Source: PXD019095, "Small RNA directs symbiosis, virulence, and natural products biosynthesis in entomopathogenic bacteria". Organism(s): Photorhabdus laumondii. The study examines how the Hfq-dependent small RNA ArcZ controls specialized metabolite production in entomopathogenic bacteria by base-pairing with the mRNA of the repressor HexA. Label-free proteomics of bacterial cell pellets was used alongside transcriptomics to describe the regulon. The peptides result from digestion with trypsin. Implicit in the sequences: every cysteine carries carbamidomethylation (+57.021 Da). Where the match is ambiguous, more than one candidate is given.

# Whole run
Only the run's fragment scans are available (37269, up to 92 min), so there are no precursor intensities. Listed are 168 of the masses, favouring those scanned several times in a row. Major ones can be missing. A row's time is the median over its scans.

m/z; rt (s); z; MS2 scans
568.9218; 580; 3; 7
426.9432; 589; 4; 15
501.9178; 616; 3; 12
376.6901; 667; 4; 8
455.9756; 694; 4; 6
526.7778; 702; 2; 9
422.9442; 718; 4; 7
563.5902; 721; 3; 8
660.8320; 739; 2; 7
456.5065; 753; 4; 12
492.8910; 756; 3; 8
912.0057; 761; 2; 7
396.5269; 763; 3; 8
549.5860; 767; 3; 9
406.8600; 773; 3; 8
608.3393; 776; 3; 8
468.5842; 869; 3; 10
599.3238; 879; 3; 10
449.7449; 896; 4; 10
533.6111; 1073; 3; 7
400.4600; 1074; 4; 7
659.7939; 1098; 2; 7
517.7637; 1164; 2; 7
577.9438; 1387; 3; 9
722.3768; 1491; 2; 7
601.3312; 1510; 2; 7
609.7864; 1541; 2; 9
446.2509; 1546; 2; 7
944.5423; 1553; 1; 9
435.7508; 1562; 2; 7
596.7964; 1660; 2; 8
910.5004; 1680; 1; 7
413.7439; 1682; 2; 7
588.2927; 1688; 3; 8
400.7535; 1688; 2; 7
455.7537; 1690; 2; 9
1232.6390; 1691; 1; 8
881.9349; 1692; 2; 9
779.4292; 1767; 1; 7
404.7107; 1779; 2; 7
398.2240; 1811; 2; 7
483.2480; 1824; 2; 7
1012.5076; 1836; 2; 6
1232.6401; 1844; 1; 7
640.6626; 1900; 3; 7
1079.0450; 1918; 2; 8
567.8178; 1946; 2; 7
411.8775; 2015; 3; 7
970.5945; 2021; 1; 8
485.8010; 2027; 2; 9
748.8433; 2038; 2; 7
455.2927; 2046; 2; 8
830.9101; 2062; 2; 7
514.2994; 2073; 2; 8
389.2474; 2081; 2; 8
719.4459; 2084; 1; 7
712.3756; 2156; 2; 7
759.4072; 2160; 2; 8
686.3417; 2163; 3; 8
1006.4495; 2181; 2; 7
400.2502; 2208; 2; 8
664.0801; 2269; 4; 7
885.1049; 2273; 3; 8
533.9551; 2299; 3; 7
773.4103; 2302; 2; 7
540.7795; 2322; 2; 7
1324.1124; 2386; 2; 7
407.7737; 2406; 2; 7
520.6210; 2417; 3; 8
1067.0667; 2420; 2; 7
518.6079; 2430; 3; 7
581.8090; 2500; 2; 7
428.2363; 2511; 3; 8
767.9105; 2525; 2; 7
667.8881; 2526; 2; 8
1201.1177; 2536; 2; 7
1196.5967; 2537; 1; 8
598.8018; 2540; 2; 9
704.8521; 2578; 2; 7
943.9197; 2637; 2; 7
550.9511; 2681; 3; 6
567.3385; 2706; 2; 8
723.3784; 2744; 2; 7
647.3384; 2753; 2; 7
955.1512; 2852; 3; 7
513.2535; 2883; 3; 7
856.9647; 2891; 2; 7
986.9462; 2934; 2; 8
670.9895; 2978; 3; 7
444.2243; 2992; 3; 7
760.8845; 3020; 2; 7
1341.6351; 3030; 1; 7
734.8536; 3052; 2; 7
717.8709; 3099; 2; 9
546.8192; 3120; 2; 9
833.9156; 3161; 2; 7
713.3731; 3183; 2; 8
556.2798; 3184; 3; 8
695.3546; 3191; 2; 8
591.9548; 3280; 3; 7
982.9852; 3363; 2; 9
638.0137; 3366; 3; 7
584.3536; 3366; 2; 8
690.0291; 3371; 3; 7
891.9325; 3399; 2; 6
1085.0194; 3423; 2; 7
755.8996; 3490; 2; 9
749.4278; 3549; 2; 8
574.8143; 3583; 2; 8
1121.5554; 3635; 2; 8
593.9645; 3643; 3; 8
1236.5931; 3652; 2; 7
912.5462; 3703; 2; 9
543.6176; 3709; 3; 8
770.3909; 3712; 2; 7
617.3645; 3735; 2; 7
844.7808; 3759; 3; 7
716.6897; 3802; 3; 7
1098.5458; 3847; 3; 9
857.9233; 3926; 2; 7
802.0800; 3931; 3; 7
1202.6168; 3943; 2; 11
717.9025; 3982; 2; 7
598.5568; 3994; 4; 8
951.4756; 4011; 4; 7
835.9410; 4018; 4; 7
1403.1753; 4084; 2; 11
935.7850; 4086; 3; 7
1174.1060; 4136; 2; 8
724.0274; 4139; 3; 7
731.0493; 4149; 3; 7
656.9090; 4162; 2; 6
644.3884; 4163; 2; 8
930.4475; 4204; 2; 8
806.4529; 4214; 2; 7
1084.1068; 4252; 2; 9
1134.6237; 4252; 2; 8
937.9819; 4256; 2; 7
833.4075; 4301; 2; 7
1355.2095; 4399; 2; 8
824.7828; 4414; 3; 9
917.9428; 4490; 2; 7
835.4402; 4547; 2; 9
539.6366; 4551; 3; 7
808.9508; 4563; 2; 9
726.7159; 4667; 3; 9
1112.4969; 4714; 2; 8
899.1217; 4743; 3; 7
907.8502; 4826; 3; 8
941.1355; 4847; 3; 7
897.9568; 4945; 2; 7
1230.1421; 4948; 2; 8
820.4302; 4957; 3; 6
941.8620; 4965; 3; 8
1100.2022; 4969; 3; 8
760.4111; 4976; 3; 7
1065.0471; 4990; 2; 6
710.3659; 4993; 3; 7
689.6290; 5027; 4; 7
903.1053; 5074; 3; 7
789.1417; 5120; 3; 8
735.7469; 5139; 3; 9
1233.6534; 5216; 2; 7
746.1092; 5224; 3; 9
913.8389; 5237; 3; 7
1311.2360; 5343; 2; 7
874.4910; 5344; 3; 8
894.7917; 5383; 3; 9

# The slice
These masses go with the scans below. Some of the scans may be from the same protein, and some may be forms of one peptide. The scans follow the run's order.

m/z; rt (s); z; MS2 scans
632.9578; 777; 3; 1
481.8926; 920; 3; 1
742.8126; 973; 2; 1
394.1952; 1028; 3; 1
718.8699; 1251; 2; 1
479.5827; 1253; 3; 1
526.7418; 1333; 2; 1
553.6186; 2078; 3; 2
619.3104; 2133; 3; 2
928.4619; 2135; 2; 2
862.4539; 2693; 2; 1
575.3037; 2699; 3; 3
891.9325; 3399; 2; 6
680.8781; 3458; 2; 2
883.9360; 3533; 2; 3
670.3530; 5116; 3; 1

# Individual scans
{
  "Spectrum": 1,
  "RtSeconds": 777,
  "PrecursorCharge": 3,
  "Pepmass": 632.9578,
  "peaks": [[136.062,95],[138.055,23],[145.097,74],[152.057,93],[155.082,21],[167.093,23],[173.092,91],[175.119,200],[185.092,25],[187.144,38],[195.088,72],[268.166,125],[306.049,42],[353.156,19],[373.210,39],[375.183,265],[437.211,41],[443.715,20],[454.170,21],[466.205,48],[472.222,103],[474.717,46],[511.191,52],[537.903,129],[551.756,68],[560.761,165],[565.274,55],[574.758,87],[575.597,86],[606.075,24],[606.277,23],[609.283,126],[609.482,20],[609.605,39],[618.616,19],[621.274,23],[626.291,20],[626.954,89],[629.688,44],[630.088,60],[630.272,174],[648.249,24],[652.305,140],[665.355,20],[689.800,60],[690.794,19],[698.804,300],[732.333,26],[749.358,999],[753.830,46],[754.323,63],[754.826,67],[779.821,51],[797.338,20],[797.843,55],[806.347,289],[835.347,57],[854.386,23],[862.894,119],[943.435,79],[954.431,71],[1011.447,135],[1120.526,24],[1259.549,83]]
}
Proposed sequence: ATISQHSNDGHPSQFDR 99%
Source protein: Toxin (GPY51_03385, A0A6L9JFX0)
Marked peaks:
749.358 y6
698.804 y12(2+)
806.347 y14(2+)
375.183 y6(2+)
175.119 y1
630.272 y11(2+)
652.305 y5
1011.447 b10
537.903 y14(3+)
609.283 y16(3+)
268.166 b3-H2O
862.894 y15(2+)
472.222 y8(2+)
173.092 b2
626.954 parent-H2O(3+)
574.758 b11(2+)
575.597 y15(3+)
1259.549 y11
943.435 y8
145.097 a2
195.088 internal GH
954.431 b9
754.826 y13-NH3(2+) 13C
754.323 y13-NH3(2+)
689.800 y12-H2O(2+)
797.843 y14-NH3(2+)
565.274 y4
753.830 y13-H2O(2+)
437.211 y3
373.210 b4
732.333 y6-NH3
185.092 internal PS
621.274 y11-H2O(2+)
167.093 internal GH-CO
854.386 y15-NH3(2+)
155.082 b2-H2O
454.170 internal HSND
443.715 y7(2+)
797.338 y14-H2O(2+)
353.156 internal SQH

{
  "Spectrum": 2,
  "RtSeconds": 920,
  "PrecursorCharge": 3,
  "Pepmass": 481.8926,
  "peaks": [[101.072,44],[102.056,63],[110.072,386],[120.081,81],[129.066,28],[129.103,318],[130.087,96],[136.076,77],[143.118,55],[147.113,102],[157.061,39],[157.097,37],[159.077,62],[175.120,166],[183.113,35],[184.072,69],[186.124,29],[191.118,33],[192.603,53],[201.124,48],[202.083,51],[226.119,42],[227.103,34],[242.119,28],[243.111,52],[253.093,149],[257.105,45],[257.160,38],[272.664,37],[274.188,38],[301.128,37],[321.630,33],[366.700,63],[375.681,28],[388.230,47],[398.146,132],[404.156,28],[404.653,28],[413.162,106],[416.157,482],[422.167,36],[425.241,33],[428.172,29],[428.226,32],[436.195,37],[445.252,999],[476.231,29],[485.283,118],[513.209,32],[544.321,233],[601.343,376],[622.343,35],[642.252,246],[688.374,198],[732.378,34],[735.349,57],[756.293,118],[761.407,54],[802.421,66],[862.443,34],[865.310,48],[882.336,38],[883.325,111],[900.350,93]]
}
Proposed sequence: HDYPENSGVGNVR 99%
Source protein: Toxin (GPY51_03385, A0A6L9JFX0)
Marked peaks:
445.252 y4
416.157 b3
110.072 H immonium
601.343 y6
129.103 internal GV-CO
642.252 b5
544.321 y5
688.374 y7
175.120 y1
253.093 b2
398.146 b3-H2O
756.293 b6
883.325 b8-NH3
413.162 b7-H2O(2+)
900.350 b8
136.076 Y immonium
184.072 internal NS-H2O
802.421 y8
102.056 E immonium
202.083 internal NS
388.230 y3
257.105 b4(2+)
274.188 y2
882.336 b8-H2O
257.160 y2-NH3
157.097 internal GV
272.664 y5(2+)
422.167 b7(2+)
227.103 internal PE
321.630 b5(2+)
428.226 y4-NH3
513.209 b4
428.172 internal PENS

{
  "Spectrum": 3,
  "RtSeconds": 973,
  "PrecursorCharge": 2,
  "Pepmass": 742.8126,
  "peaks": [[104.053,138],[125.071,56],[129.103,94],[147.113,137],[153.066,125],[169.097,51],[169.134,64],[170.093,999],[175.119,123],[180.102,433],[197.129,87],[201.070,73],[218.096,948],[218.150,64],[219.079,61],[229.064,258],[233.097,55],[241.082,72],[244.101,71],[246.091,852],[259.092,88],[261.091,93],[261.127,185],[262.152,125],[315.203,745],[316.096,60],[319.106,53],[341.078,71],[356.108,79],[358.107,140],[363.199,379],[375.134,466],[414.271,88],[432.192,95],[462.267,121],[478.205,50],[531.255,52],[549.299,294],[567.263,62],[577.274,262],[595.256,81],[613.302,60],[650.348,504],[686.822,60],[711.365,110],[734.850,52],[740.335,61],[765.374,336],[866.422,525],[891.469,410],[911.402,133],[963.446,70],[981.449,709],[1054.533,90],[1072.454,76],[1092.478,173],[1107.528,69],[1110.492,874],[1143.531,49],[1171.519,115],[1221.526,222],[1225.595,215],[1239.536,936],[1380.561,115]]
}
Proposed sequence: NMEEDTDTSVTSR 99%
Source protein: Toxin (GPY51_03385, A0A6L9JFX0)
Marked peaks:
218.096 a2
1239.536 y11
1110.492 y10
246.091 b2
981.449 y9
866.422 y8
650.348 y6
375.134 b3
363.199 y3
765.374 y7
549.299 y5
229.064 b2-NH3
1221.526 y11-H2O
1092.478 y10-H2O
358.107 b3-NH3
104.053 M immonium
262.152 y2
175.119 y1
462.267 y4
261.091 internal ME
259.092 internal EE
241.082 internal EE-H2O
963.446 y9-H2O
233.097 internal ME-CO

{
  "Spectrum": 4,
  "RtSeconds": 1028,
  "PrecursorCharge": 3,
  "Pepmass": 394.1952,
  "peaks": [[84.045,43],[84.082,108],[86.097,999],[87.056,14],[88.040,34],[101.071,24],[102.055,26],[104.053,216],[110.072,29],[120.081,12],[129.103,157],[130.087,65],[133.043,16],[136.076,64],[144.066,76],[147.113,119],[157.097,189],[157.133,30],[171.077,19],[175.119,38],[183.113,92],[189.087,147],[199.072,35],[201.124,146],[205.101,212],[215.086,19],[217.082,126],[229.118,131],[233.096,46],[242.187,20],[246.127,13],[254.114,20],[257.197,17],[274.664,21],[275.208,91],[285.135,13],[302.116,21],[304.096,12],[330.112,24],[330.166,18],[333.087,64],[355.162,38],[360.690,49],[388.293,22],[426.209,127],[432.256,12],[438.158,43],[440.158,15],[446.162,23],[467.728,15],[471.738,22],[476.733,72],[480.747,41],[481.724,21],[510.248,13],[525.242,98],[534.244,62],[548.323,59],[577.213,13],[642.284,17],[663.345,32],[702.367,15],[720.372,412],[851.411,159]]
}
Proposed sequence: LDTMGDCIKK 99%
Source protein: Transcriptional repressor MprA (mprA, A0A6L9JJ99)
Marked peaks:
86.097 L/I immonium
720.372 y6
104.053 M immonium
205.101 internal TM-CO
851.411 y7
129.103 y1-H2O
189.087 internal DT-CO
201.124 a2
229.118 b2
426.209 y7(2+)
217.082 internal DT
147.113 y1
84.082 K-NH3 immonium
525.242 y9-H2O(2+)
275.208 y2
476.733 y8(2+)
130.087 y1-NH3
333.087 internal GDC
534.244 y9(2+)
548.323 y4
360.690 y6(2+)
233.096 internal TM
199.072 internal DT-H2O
88.040 D immonium
663.345 y5
388.293 y3
274.664 y4(2+)
242.187 internal IK
215.086 internal TM-H2O
330.166 b3
257.197 y2-H2O
133.043 C(cam) immonium
702.367 y6-H2O
467.728 y8-H2O(2+)
304.096 internal MGD

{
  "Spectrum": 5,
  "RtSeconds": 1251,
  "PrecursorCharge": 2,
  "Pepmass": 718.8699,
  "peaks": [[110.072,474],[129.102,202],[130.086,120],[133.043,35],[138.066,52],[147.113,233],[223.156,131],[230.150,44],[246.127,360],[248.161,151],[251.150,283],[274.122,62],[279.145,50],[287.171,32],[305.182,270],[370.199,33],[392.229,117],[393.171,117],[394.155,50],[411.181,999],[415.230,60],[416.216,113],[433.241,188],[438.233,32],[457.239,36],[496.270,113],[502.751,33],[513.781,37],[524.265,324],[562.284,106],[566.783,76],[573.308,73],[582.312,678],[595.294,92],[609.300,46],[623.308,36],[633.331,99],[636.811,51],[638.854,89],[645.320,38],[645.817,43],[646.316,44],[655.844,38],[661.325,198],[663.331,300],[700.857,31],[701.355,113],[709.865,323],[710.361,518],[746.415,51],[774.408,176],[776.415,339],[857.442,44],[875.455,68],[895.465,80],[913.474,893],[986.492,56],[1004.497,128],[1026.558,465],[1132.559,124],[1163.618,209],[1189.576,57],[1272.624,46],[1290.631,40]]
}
Proposed sequence: CLHLHLTEQGTK 99%
Source protein: Transcriptional repressor MprA (mprA, A0A6L9JJ99)
Marked peaks:
411.181 b3
913.474 y8
582.312 y10(2+)
710.361 parent-NH3(2+)
110.072 H immonium
1026.558 y9
246.127 a2
776.415 y7
524.265 b4
709.865 parent-H2O(2+)
663.331 y6
251.150 internal LH
305.182 y3
147.113 y1
1163.618 y10
129.102 y1-H2O
661.325 b5
433.241 y4
774.408 b6
248.161 y2
223.156 internal LH-CO
1004.497 b8
1132.559 b9
130.086 y1-NH3
393.171 b3-H2O
416.216 y4-NH3
496.270 a4
562.284 y5
633.331 a5
595.294 b10(2+)
638.854 y11(2+)
895.465 y8-H2O
566.783 b9(2+)
573.308 y10-H2O(2+)
875.455 b7
274.122 b2
415.230 y4-H2O
1189.576 b10
986.492 b8-H2O
636.811 b11-H2O(2+)
746.415 a6
1272.624 b11-H2O
646.316 b11(2+) 13C
857.442 b7-H2O
230.150 y2-H2O
645.817 b11(2+)
1290.631 b11
645.320 y6-H2O
513.781 y9(2+)
457.239 y8(2+)
133.043 a1
502.751 b8(2+)
438.233 b7(2+)
287.171 y3-H2O

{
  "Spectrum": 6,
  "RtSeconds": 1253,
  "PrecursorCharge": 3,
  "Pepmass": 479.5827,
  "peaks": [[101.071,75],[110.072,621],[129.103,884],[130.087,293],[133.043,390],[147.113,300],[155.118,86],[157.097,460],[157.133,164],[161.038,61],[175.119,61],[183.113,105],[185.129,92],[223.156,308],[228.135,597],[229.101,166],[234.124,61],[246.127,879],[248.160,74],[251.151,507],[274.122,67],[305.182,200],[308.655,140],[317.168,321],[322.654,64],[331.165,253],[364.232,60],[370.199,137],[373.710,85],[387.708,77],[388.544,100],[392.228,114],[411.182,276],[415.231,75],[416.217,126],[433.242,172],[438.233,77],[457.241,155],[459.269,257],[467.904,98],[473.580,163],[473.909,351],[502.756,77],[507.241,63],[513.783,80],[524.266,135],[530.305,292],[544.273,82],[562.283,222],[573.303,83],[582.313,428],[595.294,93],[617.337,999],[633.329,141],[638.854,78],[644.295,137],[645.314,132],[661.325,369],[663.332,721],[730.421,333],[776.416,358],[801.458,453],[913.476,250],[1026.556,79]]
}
The same neutral mass as scan 5, at another charge and at about the same time. The peaks in common include scan 5's y6, y7, y8, y8(2+), y9, y9(2+), y10(2+) and y11(2+).
Proposed sequence: CLHLHLTEQGTK 99%
Source protein: Transcriptional repressor MprA (mprA, A0A6L9JJ99)
Marked peaks:
129.103 y1-H2O
246.127 a2
663.332 y6
110.072 H immonium
251.151 internal LH
582.313 y10(2+)
133.043 a1
661.325 b5
776.416 y7
473.909 parent-NH3(3+)
223.156 internal LH-CO
147.113 y1
130.087 y1-NH3
411.182 b3
331.165 b5(2+)
913.476 y8
562.283 y5
305.182 y3
433.242 y4
473.580 parent-H2O(3+)
457.241 y8(2+)
633.329 a5
524.266 b4
416.217 y4-NH3
388.544 y10(3+)
595.294 b10(2+)
573.303 y10-H2O(2+)
544.273 y5-H2O
513.783 y9(2+)
1026.556 y9
638.854 y11(2+)
438.233 b7(2+)
502.756 b8(2+)
387.708 b6(2+)
101.071 Q immonium
415.231 y4-H2O
248.160 y2
274.122 b2
364.232 internal LHL
Further peaks fit a co-eluting peptide: GVALSAGVQR, charge 2, m/z 479.28; its peaks: b2 157.097, y1 175.119, b3 228.135, y4 459.269, y5 530.305, y6 617.337, y7 730.421, y8 801.458

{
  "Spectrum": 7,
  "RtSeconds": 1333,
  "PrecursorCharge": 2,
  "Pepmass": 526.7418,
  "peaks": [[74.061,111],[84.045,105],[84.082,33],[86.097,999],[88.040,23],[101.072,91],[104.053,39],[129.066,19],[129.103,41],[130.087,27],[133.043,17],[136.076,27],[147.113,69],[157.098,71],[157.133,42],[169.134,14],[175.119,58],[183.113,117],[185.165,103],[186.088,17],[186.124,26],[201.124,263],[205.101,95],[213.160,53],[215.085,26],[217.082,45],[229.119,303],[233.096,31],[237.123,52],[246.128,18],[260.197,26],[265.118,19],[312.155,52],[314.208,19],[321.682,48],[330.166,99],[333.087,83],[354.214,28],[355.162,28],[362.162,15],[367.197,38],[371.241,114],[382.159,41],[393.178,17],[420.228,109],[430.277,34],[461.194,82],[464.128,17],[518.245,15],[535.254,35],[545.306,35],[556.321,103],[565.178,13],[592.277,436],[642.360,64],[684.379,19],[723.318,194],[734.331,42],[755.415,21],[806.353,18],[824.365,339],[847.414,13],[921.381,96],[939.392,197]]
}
Compared with scan 4, this peptide measures about 128.09 Da lighter. The peaks in common include scan 4's b2, b3 and y1. Shifted by that mass: that scan's y3 to 260.197 (y2 here), y4 to 420.228 (y3 here), y5 to 535.254 (y4 here), y6 to 592.277 (y5 here), y7 to 723.318 (y6 here).
Proposed sequence: LDTMGDCIK 99%
Source protein: Transcriptional repressor MprA (mprA, A0A6L9JJ99)
Marked peaks:
86.097 L/I immonium
592.277 y5
824.365 y7
229.119 b2
201.124 a2
939.392 y8
723.318 y6
74.061 T immonium
420.228 y3
330.166 b3
921.381 y8-H2O
205.101 internal TM-CO
333.087 internal GDC
147.113 y1
312.155 b3-H2O
217.082 internal DT
129.103 y1-H2O
104.053 M immonium
535.254 y4
84.082 K-NH3 immonium
233.096 internal TM
130.087 y1-NH3
215.085 internal TM-H2O
260.197 y2
88.040 D immonium
806.353 y7-H2O
464.128 internal MGDC
133.043 C(cam) immonium
362.162 y6(2+)
Further peaks fit a co-eluting peptide: KGSASSTDLSPDAIAR, charge 3, m/z 525.94; its peaks: y1 175.119, b2 186.124, y4 430.277, y5 545.306, y6 642.360, b8 734.331, b9 847.414

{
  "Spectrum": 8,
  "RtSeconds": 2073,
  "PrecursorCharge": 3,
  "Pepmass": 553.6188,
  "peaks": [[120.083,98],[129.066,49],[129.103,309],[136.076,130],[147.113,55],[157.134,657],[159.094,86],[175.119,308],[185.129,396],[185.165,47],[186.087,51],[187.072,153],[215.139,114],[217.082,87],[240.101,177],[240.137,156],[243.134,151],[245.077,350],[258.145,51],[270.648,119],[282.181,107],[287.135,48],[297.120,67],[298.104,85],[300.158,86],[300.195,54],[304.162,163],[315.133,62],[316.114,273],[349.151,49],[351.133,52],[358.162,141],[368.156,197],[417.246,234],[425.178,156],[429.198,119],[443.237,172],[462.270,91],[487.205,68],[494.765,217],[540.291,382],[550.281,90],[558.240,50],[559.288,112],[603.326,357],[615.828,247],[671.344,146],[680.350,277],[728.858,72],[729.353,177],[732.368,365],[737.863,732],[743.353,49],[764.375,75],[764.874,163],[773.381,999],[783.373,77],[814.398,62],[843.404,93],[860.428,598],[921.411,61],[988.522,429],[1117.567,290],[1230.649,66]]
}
Proposed sequence: IADELEKQEWIER 99%
Source protein: Transcriptional repressor MprA (mprA, A0A6L9JJ99)
Marked peaks:
773.381 y12(2+)
737.863 y11(2+)
157.134 a2
860.428 y6
988.522 y7
185.129 b2
732.368 y5
603.326 y4
245.077 internal DE
175.119 y1
1117.567 y8
680.350 y10(2+)
316.114 internal ADE
615.828 y9(2+)
417.246 y3
494.765 y7(2+)
729.353 y11-NH3(2+)
764.874 y12-NH3(2+)
304.162 y2
240.137 internal EK-H2O
187.072 internal AD
243.134 internal EL
358.162 internal DEL
429.198 b4
215.139 internal EL-CO
559.288 y8(2+)
843.404 y6-NH3
550.281 y8-H2O(2+)
217.082 internal DE-CO
159.094 W immonium
300.158 b3
298.104 internal ADE-H2O
764.375 y12-H2O(2+)
728.858 y11-H2O(2+)
487.205 internal DELE
1230.649 y9
258.145 internal EK
287.135 y2-NH3
Further peaks fit a co-eluting peptide: VSLVYGQMNEPPGNR, charge 3, m/z 554.28; its peaks: b3 300.195, y4 443.237, y5 540.291, y7 783.373

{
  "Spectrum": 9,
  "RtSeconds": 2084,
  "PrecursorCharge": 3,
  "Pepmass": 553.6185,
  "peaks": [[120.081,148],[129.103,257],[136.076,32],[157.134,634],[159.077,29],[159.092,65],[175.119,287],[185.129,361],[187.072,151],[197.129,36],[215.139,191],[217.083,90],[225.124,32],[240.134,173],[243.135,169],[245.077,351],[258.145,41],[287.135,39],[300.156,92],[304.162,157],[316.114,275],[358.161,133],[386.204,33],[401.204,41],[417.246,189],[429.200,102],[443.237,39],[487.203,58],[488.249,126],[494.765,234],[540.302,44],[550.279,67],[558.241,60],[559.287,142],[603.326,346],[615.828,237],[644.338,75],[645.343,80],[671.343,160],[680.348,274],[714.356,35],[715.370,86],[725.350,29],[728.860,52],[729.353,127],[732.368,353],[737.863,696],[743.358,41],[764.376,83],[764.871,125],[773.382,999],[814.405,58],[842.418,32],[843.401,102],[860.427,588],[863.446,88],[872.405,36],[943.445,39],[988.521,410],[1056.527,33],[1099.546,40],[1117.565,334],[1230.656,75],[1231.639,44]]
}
Same precursor as scan 8 and at about the same time. Recurring here: that scan's y7(2+), y8, y8(2+), y9, y9(2+), y10(2+), y11(2+) and y12(2+).
Proposed sequence: IADELEKQEWIER 99%
Source protein: Transcriptional repressor MprA (mprA, A0A6L9JJ99)
Marked peaks:
773.382 y12(2+)
737.863 y11(2+)
157.134 a2
860.427 y6
988.521 y7
185.129 b2
732.368 y5
245.077 internal DE
603.326 y4
1117.565 y8
175.119 y1
316.114 internal ADE
680.348 y10(2+)
615.828 y9(2+)
494.765 y7(2+)
215.139 internal EL-CO
417.246 y3
240.134 internal EK-H2O
243.135 internal EL
304.162 y2
187.072 internal AD
559.287 y8(2+)
358.161 internal DEL
729.353 y11-NH3(2+)
764.871 y12-NH3(2+)
843.401 y6-NH3
429.200 b4
300.156 b3
217.083 internal DE-CO
764.376 y12-H2O(2+)
1230.656 y9
550.279 y8-H2O(2+)
159.092 W immonium
487.203 internal DELE
728.860 y11-H2O(2+)
1231.639 y9 13C
258.145 internal EK
401.204 a4
1099.546 y8-H2O
287.135 y2-NH3
714.356 y5-H2O
386.204 internal EKQ
1056.527 b9
225.124 internal EL-H2O
842.418 y6-H2O
159.077 internal AD-CO

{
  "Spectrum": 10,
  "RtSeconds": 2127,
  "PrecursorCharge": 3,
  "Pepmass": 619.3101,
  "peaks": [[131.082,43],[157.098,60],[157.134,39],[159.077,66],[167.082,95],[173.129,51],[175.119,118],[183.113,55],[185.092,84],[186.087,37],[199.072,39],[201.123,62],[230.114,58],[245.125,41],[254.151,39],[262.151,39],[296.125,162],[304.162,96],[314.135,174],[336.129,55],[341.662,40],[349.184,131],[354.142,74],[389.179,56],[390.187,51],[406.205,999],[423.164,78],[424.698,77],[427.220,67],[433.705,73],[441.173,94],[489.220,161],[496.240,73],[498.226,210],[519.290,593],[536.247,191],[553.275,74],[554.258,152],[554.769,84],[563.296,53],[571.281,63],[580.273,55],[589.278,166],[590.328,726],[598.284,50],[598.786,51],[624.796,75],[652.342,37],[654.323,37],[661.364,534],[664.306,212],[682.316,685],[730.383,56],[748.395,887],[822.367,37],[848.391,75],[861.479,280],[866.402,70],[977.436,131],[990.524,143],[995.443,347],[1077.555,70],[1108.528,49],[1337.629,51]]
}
Proposed sequence: ESHSIQPSELSAALGSSR 99%
Source protein: Transcriptional repressor MprA (mprA, A0A6L9JJ99)
Marked peaks:
406.205 y4
748.395 y8
590.328 y6
682.316 b6
519.290 y5
661.364 y7
995.443 b9
861.479 y9
664.306 b6-H2O
498.226 b9(2+)
536.247 b5-H2O
314.135 internal PSE
589.278 b11-H2O(2+)
296.125 internal PSE-H2O
489.220 b9-H2O(2+)
554.258 b5
990.524 y10
977.436 b9-H2O
349.184 y3
175.119 y1
167.082 internal PS-H2O
441.173 b4
554.769 b10(2+)
185.092 internal PS
423.164 b4-H2O
424.698 b8-H2O(2+)
848.391 b8-H2O
624.796 b12-H2O(2+)
354.142 b3
433.705 b8(2+)
866.402 b8
1077.555 y11
427.220 internal PSEL
159.077 internal SA
201.123 internal SI
157.098 internal PS-CO
230.114 internal SAA
730.383 y8-H2O
389.179 y4-NH3
183.113 internal SI-H2O
336.129 b3-H2O
173.129 internal SI-CO
390.187 b7(2+)
598.786 b11(2+) 13C
1337.629 b13
598.284 b11(2+)
1108.528 b10
131.082 internal SA-CO
245.125 y2-NH3
341.662 b6(2+)
199.072 b2-H2O
262.151 y2
654.323 a6

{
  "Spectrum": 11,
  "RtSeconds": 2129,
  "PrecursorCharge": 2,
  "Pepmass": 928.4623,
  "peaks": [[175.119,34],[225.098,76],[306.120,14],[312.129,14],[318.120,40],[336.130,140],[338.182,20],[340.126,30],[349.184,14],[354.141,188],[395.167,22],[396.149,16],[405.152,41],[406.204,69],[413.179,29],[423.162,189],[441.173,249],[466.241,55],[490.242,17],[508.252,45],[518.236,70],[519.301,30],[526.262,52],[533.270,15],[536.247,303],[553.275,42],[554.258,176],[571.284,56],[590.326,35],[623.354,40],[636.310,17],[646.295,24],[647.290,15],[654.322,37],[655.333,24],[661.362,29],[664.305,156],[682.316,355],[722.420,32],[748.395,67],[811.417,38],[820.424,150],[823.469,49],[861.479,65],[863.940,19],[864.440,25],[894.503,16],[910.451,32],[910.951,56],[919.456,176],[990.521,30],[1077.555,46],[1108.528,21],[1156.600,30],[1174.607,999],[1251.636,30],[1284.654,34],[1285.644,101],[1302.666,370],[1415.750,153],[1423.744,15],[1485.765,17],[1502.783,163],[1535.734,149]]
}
Same neutral mass as scan 10, at another charge and at about the same time. Recurring here: scan 10's y3, y4, y6, y7, y8, y9, y10 and y11.
Proposed sequence: ESHSIQPSELSAALGSSR 99%
Source protein: Transcriptional repressor MprA (mprA, A0A6L9JJ99)
Marked peaks:
1174.607 y12
1302.666 y13
682.316 b6
536.247 b5-H2O
441.173 b4
423.162 b4-H2O
354.141 b3
554.258 b5
919.456 parent-H2O(2+)
1502.783 y15
664.305 b6-H2O
1415.750 y14
820.424 y16(2+)
336.130 b3-H2O
1285.644 y13-NH3
225.098 internal SH
406.204 y4
748.395 y8
861.479 y9
466.241 internal HSIQ
526.262 a5
1077.555 y11
811.417 y16-H2O(2+)
654.322 a6
590.326 y6
1284.654 y13-H2O
175.119 y1
1156.600 y12-H2O
990.521 y10
413.179 a4
661.362 y7
864.440 y17(2+) 13C
655.333 a6 13C
1108.528 b10
338.182 internal HSI
863.940 y17(2+)
1485.765 y15-NH3
349.184 y3
312.129 internal SHS

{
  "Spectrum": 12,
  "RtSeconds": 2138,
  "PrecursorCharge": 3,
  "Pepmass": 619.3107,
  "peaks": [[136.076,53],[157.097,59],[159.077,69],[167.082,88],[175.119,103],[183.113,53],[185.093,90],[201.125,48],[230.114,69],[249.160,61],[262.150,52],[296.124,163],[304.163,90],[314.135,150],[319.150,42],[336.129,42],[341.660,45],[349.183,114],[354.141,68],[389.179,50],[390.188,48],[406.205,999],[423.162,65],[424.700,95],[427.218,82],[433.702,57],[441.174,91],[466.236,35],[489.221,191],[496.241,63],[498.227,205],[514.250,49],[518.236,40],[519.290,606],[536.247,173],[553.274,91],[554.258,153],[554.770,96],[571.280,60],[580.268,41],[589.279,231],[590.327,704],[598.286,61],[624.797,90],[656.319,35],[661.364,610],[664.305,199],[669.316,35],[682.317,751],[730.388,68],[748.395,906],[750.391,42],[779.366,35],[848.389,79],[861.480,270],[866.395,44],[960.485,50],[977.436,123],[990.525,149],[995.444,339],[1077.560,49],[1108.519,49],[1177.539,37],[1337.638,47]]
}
Same neutral mass as scan 11, at another charge and at about the same time. Shared peaks include that scan's y3, y4, y6, y7, y8, y9, y10 and y11.
Proposed sequence: ESHSIQPSELSAALGSSR 99%
Source protein: Transcriptional repressor MprA (mprA, A0A6L9JJ99)
Marked peaks:
406.205 y4
748.395 y8
682.317 b6
590.327 y6
661.364 y7
519.290 y5
995.444 b9
861.480 y9
589.279 b11-H2O(2+)
498.227 b9(2+)
664.305 b6-H2O
489.221 b9-H2O(2+)
536.247 b5-H2O
296.124 internal PSE-H2O
554.258 b5
314.135 internal PSE
990.525 y10
977.436 b9-H2O
349.183 y3
175.119 y1
554.770 b10(2+)
424.700 b8-H2O(2+)
441.174 b4
185.093 internal PS
624.797 b12-H2O(2+)
167.082 internal PS-H2O
427.218 internal PSEL
848.389 b8-H2O
159.077 internal SA
230.114 internal SAA
354.141 b3
730.388 y8-H2O
423.162 b4-H2O
598.286 b11(2+)
157.097 internal PS-CO
433.702 b8(2+)
183.113 internal SI-H2O
262.150 y2
389.179 y4-NH3
1077.560 y11
514.250 internal PSELS
1108.519 b10
390.188 b7(2+)
201.125 internal SI
1337.638 b13
341.660 b6(2+)
866.395 b8
336.129 b3-H2O
1177.539 b11-H2O
669.316 b13(2+)
466.236 internal HSIQ
779.366 b7

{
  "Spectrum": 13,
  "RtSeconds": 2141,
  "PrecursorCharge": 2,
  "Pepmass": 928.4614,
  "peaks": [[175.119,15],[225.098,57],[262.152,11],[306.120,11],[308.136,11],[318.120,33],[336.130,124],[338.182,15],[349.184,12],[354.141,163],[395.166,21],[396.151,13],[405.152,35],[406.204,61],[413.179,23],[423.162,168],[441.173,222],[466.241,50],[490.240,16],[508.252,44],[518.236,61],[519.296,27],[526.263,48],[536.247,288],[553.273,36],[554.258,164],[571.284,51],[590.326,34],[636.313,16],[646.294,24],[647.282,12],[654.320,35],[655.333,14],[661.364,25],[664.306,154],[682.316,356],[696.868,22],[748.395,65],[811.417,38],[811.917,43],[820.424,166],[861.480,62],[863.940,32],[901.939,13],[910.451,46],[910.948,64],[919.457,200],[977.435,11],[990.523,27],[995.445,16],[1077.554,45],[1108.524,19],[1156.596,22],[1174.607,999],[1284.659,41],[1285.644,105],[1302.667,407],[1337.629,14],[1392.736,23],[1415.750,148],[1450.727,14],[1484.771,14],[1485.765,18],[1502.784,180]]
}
Same neutral mass as scan 10, at another charge and at about the same time. Shared peaks include that scan's y3, y4, y6, y7, y8, y9, y10 and y11.
Proposed sequence: ESHSIQPSELSAALGSSR 99%
Source protein: Transcriptional repressor MprA (mprA, A0A6L9JJ99)
Marked peaks:
1174.607 y12
1302.667 y13
682.316 b6
536.247 b5-H2O
441.173 b4
919.457 parent-H2O(2+)
1502.784 y15
423.162 b4-H2O
820.424 y16(2+)
554.258 b5
354.141 b3
664.306 b6-H2O
1415.750 y14
336.130 b3-H2O
1285.644 y13-NH3
748.395 y8
861.480 y9
406.204 y4
225.098 internal SH
466.241 internal HSIQ
526.263 a5
1077.554 y11
811.917 y16-NH3(2+)
1284.659 y13-H2O
811.417 y16-H2O(2+)
654.320 a6
590.326 y6
863.940 y17(2+)
990.523 y10
661.364 y7
413.179 a4
1156.596 y12-H2O
1108.524 b10
1485.765 y15-NH3
995.445 b9
175.119 y1
338.182 internal HSI
655.333 a6 13C
1484.771 y15-H2O
1450.727 b14
1337.629 b13
349.184 y3
262.152 y2
977.435 b9-H2O

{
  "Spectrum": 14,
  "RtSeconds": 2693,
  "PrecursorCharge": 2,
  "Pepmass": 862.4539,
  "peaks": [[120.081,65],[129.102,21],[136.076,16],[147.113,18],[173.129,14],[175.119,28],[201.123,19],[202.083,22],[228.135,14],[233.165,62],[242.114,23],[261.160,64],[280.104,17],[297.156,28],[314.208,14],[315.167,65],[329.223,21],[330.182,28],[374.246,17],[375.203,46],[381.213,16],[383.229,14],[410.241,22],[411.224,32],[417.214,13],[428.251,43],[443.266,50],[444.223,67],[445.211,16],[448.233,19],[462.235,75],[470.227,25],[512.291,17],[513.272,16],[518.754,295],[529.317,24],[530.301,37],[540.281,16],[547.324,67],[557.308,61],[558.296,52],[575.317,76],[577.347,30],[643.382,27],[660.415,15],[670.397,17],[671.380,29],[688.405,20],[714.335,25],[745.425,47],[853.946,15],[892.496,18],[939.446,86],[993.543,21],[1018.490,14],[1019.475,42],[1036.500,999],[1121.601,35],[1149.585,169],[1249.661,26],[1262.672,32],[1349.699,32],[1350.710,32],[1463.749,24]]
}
Proposed sequence: FLNSLLPPQHECLR 99%
Source protein: Transcriptional repressor MprA (mprA, A0A6L9JJ99)
Marked peaks:
1036.500 y8
518.754 y8(2+)
1149.585 y9
939.446 y7
575.317 b5
462.235 b4
444.223 b4-H2O
547.324 a5
315.167 internal LNS
120.081 F immonium
261.160 b2
233.165 a2
557.308 b5-H2O
558.296 b5-NH3
375.203 b3
428.251 internal LNSL
1019.475 y8-NH3
1350.710 y11 13C
1349.699 y11
1262.672 y10
671.380 b6-NH3
175.119 y1
297.156 internal LNS-H2O
714.335 y5
470.227 y7(2+)
1463.749 y12
202.083 internal NS
993.543 b9-NH3
688.405 b6
448.233 y3
201.123 internal SL
670.397 b6-H2O
445.211 b4-NH3
853.946 parent-NH3(2+)
660.415 a6
1018.490 y8-H2O
173.129 internal SL-CO
314.208 internal SLL
228.135 internal LN

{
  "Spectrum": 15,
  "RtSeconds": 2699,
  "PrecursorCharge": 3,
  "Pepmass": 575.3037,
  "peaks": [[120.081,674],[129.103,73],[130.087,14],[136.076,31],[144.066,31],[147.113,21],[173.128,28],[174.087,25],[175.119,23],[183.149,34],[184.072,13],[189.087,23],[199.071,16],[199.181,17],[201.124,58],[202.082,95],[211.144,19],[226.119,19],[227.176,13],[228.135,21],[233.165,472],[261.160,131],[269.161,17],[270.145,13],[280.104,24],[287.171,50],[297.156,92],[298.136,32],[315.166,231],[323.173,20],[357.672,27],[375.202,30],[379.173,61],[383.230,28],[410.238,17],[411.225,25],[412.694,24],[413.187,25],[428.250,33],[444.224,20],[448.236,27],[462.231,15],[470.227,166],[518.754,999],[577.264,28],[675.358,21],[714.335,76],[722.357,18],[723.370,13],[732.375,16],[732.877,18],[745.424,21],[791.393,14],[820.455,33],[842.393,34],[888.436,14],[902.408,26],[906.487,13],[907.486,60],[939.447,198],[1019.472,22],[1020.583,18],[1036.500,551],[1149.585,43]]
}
The same neutral mass as scan 14, in a different charge state and at about the same time. Shared peaks include that scan's y1, y3, y5, y7, y7(2+), y8, y8(2+) and y9.
Proposed sequence: FLNSLLPPQHECLR 99%
Source protein: Transcriptional repressor MprA (mprA, A0A6L9JJ99)
Marked peaks:
518.754 y8(2+)
120.081 F immonium
1036.500 y8
233.165 a2
315.166 internal LNS
939.447 y7
470.227 y7(2+)
261.160 b2
202.082 internal NS
297.156 internal LNS-H2O
714.335 y5
201.124 internal SL
1149.585 y9
183.149 internal LP-CO
842.393 y6
428.250 internal LNSL
375.202 b3
173.128 internal SL-CO
448.236 y3
357.672 y5(2+)
174.087 internal NS-CO
413.187 y6-NH3(2+)
412.694 y6-H2O(2+)
175.119 y1
1019.472 y8-NH3
228.135 internal LN
675.358 y11(2+)
323.173 internal PPQ
444.224 b4-H2O
226.119 internal PQ
211.144 internal LP
732.877 y12(2+) 13C
199.181 internal LL-CO
732.375 y12(2+)
462.231 b4
227.176 internal LL
723.370 y12-H2O(2+)
184.072 internal NS-H2O

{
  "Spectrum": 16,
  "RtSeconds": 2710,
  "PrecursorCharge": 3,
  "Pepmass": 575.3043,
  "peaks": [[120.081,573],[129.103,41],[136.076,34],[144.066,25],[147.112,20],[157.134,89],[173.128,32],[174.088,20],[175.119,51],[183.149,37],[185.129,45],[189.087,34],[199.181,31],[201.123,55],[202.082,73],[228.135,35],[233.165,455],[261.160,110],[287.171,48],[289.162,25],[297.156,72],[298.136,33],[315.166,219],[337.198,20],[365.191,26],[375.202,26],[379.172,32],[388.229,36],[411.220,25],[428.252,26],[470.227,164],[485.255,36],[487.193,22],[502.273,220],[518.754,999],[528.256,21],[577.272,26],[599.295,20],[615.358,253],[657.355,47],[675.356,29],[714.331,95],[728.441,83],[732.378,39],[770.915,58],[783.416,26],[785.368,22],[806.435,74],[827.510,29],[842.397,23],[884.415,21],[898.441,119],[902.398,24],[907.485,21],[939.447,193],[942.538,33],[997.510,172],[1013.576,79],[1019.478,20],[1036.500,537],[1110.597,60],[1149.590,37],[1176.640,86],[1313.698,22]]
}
Same precursor as scan 15 and at about the same time. Shared peaks include that scan's y6, y7, y7(2+), y8, y8(2+), y9, y11(2+) and y12(2+).
Proposed sequence: FLNSLLPPQHECLR 99%
Source protein: Transcriptional repressor MprA (mprA, A0A6L9JJ99)
Marked peaks:
518.754 y8(2+)
120.081 F immonium
1036.500 y8
233.165 a2
315.166 internal LNS
939.447 y7
470.227 y7(2+)
261.160 b2
714.331 y5
202.082 internal NS
297.156 internal LNS-H2O
201.123 internal SL
175.119 y1
732.378 y12(2+)
1149.590 y9
228.135 internal LN
173.128 internal SL-CO
675.356 y11(2+)
577.272 y4
375.202 b3
428.252 internal LNSL
842.397 y6
174.088 internal NS-CO
1019.478 y8-NH3
Further peaks fit a co-eluting peptide: LAGAVHYADVIINVNR, charge 3, m/z 575.65; its peaks: b2 185.129, y2 289.162, y3 388.229, y4 502.273, y5 615.358, y6 728.441, b8 783.416, y7 827.510, b9 898.441, y8 942.538, b10 997.510, y9 1013.576, b11 1110.597, y10 1176.640, y11 1313.698

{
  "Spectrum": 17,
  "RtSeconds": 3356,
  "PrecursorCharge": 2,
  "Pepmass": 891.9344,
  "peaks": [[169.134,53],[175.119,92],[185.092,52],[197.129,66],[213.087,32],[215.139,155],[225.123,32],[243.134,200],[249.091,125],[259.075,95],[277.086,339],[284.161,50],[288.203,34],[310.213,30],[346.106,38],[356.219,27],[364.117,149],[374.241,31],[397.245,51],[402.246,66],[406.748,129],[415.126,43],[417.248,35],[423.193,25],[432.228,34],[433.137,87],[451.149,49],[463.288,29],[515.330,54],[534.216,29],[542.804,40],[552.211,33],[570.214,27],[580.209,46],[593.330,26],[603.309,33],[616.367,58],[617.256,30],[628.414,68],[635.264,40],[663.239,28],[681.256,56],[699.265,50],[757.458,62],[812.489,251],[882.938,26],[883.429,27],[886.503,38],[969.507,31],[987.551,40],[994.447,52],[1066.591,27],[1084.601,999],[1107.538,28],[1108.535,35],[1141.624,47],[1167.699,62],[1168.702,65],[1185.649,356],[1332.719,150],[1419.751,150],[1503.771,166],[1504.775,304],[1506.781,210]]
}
Proposed sequence: M[+15.9949]ESSFTPTEELLNIR 99%
Source protein: Transcriptional repressor MprA (mprA, A0A6L9JJ99)
Marked peaks:
1084.601 y9
1185.649 y10
277.086 b2
1506.781 y13
243.134 internal EL
215.139 internal EL-CO
1332.719 y11
1419.751 y12
364.117 b3
249.091 a2
259.075 b2-H2O
175.119 y1
433.137 b4-H2O
628.414 y5
402.246 y3
757.458 y6
681.256 b6-H2O
515.330 y4
699.265 b6
451.149 b4
580.209 b5-H2O
635.264 b6-CH4SO
987.551 y8
542.804 y9(2+)
886.503 y7
346.106 b3-H2O
288.203 y2
225.123 internal EL-H2O
213.087 b2-CH4SO
534.216 b5-CH4SO
1066.591 y9-H2O
356.219 internal ELL
883.429 parent-NH3(2+)
593.330 y10(2+)
423.193 internal SSFT

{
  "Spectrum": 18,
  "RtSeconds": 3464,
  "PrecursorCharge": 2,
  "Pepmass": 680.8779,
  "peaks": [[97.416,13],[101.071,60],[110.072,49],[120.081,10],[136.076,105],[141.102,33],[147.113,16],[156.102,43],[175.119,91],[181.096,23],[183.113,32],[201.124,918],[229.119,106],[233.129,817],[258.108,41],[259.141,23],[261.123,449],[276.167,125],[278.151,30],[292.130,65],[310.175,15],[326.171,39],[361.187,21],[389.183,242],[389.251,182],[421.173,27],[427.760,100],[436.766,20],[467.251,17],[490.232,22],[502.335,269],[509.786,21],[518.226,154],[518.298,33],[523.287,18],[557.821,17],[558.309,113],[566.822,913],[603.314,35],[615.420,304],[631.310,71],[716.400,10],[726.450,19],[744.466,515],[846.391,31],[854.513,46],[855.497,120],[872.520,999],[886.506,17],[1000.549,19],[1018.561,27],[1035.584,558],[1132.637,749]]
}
Proposed sequence: DIPYQEILLTR 99%
Source protein: Transcriptional repressor MprA (mprA, A0A6L9JJ99)
Marked peaks:
872.520 y7
201.124 a2
566.822 y9(2+)
233.129 internal PY-CO
1132.637 y9
1035.584 y8
744.466 y6
261.123 internal PY
615.420 y5
502.335 y4
389.183 internal PYQ
389.251 y3
518.226 internal PYQE
276.167 y2
855.497 y7-NH3
558.309 y9-NH3(2+)
229.119 b2
136.076 Y immonium
427.760 y7-H2O(2+)
175.119 y1
631.310 internal PYQEI
292.130 internal YQ
101.071 Q immonium
854.513 y7-H2O
258.108 internal QE
326.171 b3
518.298 y8(2+)
1018.561 y8-NH3
421.173 internal YQE
259.141 y2-NH3
509.786 y8-NH3(2+)
436.766 y7(2+)
726.450 y6-H2O
557.821 y9-H2O(2+)

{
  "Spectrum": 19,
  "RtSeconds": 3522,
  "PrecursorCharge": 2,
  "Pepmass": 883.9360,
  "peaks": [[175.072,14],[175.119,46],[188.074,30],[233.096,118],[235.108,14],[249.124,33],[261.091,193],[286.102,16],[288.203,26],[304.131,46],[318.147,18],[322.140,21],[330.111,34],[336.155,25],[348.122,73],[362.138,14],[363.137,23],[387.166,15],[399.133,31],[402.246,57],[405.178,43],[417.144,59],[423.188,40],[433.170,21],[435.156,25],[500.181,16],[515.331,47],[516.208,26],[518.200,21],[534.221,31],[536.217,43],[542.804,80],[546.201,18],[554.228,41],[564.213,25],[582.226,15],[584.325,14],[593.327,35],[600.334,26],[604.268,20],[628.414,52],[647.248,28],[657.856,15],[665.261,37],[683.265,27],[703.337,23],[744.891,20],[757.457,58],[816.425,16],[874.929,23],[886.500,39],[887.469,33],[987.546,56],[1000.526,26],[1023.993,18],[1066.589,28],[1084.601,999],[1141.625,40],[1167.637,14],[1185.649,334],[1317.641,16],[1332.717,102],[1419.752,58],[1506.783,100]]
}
Relative to scan 17, the neutral mass is about 16.00 Da lighter. Shared peaks include that scan's y8, y9, y9(2+), y10, y10(2+), y11, y12 and y13. Moved by the same mass: scan 17's b2 to 261.091, b3 to 348.122, b4 to 435.156, b6 to 683.265.
Proposed sequence: MESSFTPTEELLNIR 99%
Source protein: Transcriptional repressor MprA (mprA, A0A6L9JJ99)
Marked peaks:
1084.601 y9
1185.649 y10
261.091 b2
233.096 a2
1332.717 y11
1506.783 y13
542.804 y9(2+)
348.122 b3
417.144 b4-H2O
757.457 y6
1419.752 y12
402.246 y3
987.546 y8
628.414 y5
515.331 y4
175.119 y1
304.131 internal SSF-H2O
554.228 a5
423.188 internal SSFT
886.500 y7
665.261 b6-H2O
593.327 y10(2+)
330.111 b3-H2O
249.124 internal FT
1066.589 y9-H2O
683.265 b6
288.203 y2
435.156 b4
336.155 internal SFT
564.213 b5-H2O
874.929 parent-H2O(2+)
322.140 internal SSF
744.891 y13-H2O(2+)
318.147 internal SFT-H2O
657.856 y11-H2O(2+)
582.226 b5
1167.637 y10-H2O
175.072 internal SS
235.108 internal SF
584.325 y10-H2O(2+)

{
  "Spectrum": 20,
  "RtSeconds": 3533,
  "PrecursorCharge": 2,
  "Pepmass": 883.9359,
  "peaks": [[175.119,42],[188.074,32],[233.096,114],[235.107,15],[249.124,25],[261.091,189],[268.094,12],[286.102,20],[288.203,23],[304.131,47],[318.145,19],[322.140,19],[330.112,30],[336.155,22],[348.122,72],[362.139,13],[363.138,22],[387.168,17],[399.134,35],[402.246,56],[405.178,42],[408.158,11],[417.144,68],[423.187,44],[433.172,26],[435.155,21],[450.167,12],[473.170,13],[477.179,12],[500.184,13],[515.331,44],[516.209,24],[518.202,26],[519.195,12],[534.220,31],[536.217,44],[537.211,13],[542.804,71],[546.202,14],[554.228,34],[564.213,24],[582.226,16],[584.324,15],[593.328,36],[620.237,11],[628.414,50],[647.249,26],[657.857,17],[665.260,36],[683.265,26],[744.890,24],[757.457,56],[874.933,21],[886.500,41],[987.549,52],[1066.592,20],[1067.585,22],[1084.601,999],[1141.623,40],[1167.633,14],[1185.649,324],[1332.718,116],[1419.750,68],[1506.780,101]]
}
The same precursor as scan 19 and at about the same time. Recurring here: that scan's y8, y9, y9(2+), y10, y10(2+), y11, y12 and y13.
Proposed sequence: MESSFTPTEELLNIR 99%
Source protein: Transcriptional repressor MprA (mprA, A0A6L9JJ99)
Marked peaks:
1084.601 y9
1185.649 y10
261.091 b2
1332.718 y11
233.096 a2
1506.780 y13
348.122 b3
542.804 y9(2+)
417.144 b4-H2O
1419.750 y12
402.246 y3
757.457 y6
987.549 y8
628.414 y5
304.131 internal SSF-H2O
515.331 y4
423.187 internal SSFT
175.119 y1
886.500 y7
665.260 b6-H2O
593.328 y10(2+)
554.228 a5
330.112 b3-H2O
683.265 b6
249.124 internal FT
744.890 y13-H2O(2+)
564.213 b5-H2O
288.203 y2
336.155 internal SFT
1067.585 y9-H2O 13C
874.933 parent-H2O(2+)
435.155 b4
1066.592 y9-H2O
318.145 internal SFT-H2O
322.140 internal SSF
657.857 y11-H2O(2+)
582.226 b5
235.107 internal SF
584.324 y10-H2O(2+)
1167.633 y10-H2O

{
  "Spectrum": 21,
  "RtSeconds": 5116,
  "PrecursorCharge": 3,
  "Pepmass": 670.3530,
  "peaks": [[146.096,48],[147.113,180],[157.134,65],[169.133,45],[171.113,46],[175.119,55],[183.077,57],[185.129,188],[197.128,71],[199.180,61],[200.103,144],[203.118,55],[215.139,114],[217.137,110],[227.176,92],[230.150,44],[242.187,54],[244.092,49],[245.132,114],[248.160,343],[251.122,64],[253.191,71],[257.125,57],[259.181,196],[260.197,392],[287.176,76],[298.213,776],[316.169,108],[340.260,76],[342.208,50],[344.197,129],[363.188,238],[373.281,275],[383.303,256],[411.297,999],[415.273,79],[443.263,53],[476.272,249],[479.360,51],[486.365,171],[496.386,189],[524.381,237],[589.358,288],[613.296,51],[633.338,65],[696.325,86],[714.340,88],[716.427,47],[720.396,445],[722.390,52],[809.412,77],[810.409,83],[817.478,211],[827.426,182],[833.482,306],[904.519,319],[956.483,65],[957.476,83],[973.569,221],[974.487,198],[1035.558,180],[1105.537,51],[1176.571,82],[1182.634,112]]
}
Proposed sequence: AQGINETLFMALMILDTK 99%
Source protein: Transcriptional repressor MprA (mprA, A0A6L9JJ99)
Marked peaks:
720.396 y6
248.160 y2
904.519 y8
833.482 y7
589.358 y5
476.272 y4
363.188 y3
974.487 b9
185.129 internal AL
827.426 b8
1035.558 y9
147.113 y1
200.103 b2
245.132 internal LM
215.139 internal TL
1182.634 y10
217.137 internal LM-CO
316.169 internal MAL
227.176 internal IL
714.340 b7
957.476 b9-NH3
1176.571 b11
809.412 b8-H2O
197.128 internal TL-H2O
956.483 b9-H2O
157.134 internal AL-CO
199.180 internal IL-CO
183.077 b2-NH3
257.125 b3
1105.537 b10
613.296 b6
342.208 internal ILD
244.092 internal NE
171.113 internal GI
230.150 y2-H2O

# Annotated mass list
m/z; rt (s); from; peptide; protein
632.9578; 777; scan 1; ATISQHSNDGHPSQFDR; Toxin (A0A6L9JFX0)
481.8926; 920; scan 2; HDYPENSGVGNVR; Toxin (A0A6L9JFX0)
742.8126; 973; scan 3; NMEEDTDTSVTSR; Toxin (A0A6L9JFX0)
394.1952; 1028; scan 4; LDTMGDCIKK; mprA
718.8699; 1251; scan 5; CLHLHLTEQGTK; mprA
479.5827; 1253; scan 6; CLHLHLTEQGTK; mprA
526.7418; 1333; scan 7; LDTMGDCIK; mprA
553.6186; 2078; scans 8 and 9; IADELEKQEWIER; mprA
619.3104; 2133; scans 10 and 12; ESHSIQPSELSAALGSSR; mprA
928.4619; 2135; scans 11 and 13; ESHSIQPSELSAALGSSR; mprA
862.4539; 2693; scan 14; FLNSLLPPQHECLR; mprA
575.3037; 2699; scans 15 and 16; FLNSLLPPQHECLR; mprA
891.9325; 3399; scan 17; M[+15.9949]ESSFTPTEELLNIR; mprA
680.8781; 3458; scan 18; DIPYQEILLTR; mprA
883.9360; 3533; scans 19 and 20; MESSFTPTEELLNIR; mprA
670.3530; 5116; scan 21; AQGINETLFMALMILDTK; mprA

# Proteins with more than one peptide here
- Scans 1, 2 and 3: 3 peptides of Toxin (GPY51_03385, A0A6L9JFX0). These scans cover residues 396-412, 907-919 and 2322-2334 of its 2444 residues.
- Scans 4, 5, 6, 7, 8, 9, 10, 11, 12, 13, 14, 15, 16, 17, 18, 19, 20 and 21: 9 peptides of Transcriptional repressor MprA (mprA, A0A6L9JJ99). These scans cover residues 1-15, 25-35, 54-89, 95-107, 116-141 and 166-175 of its 175 residues.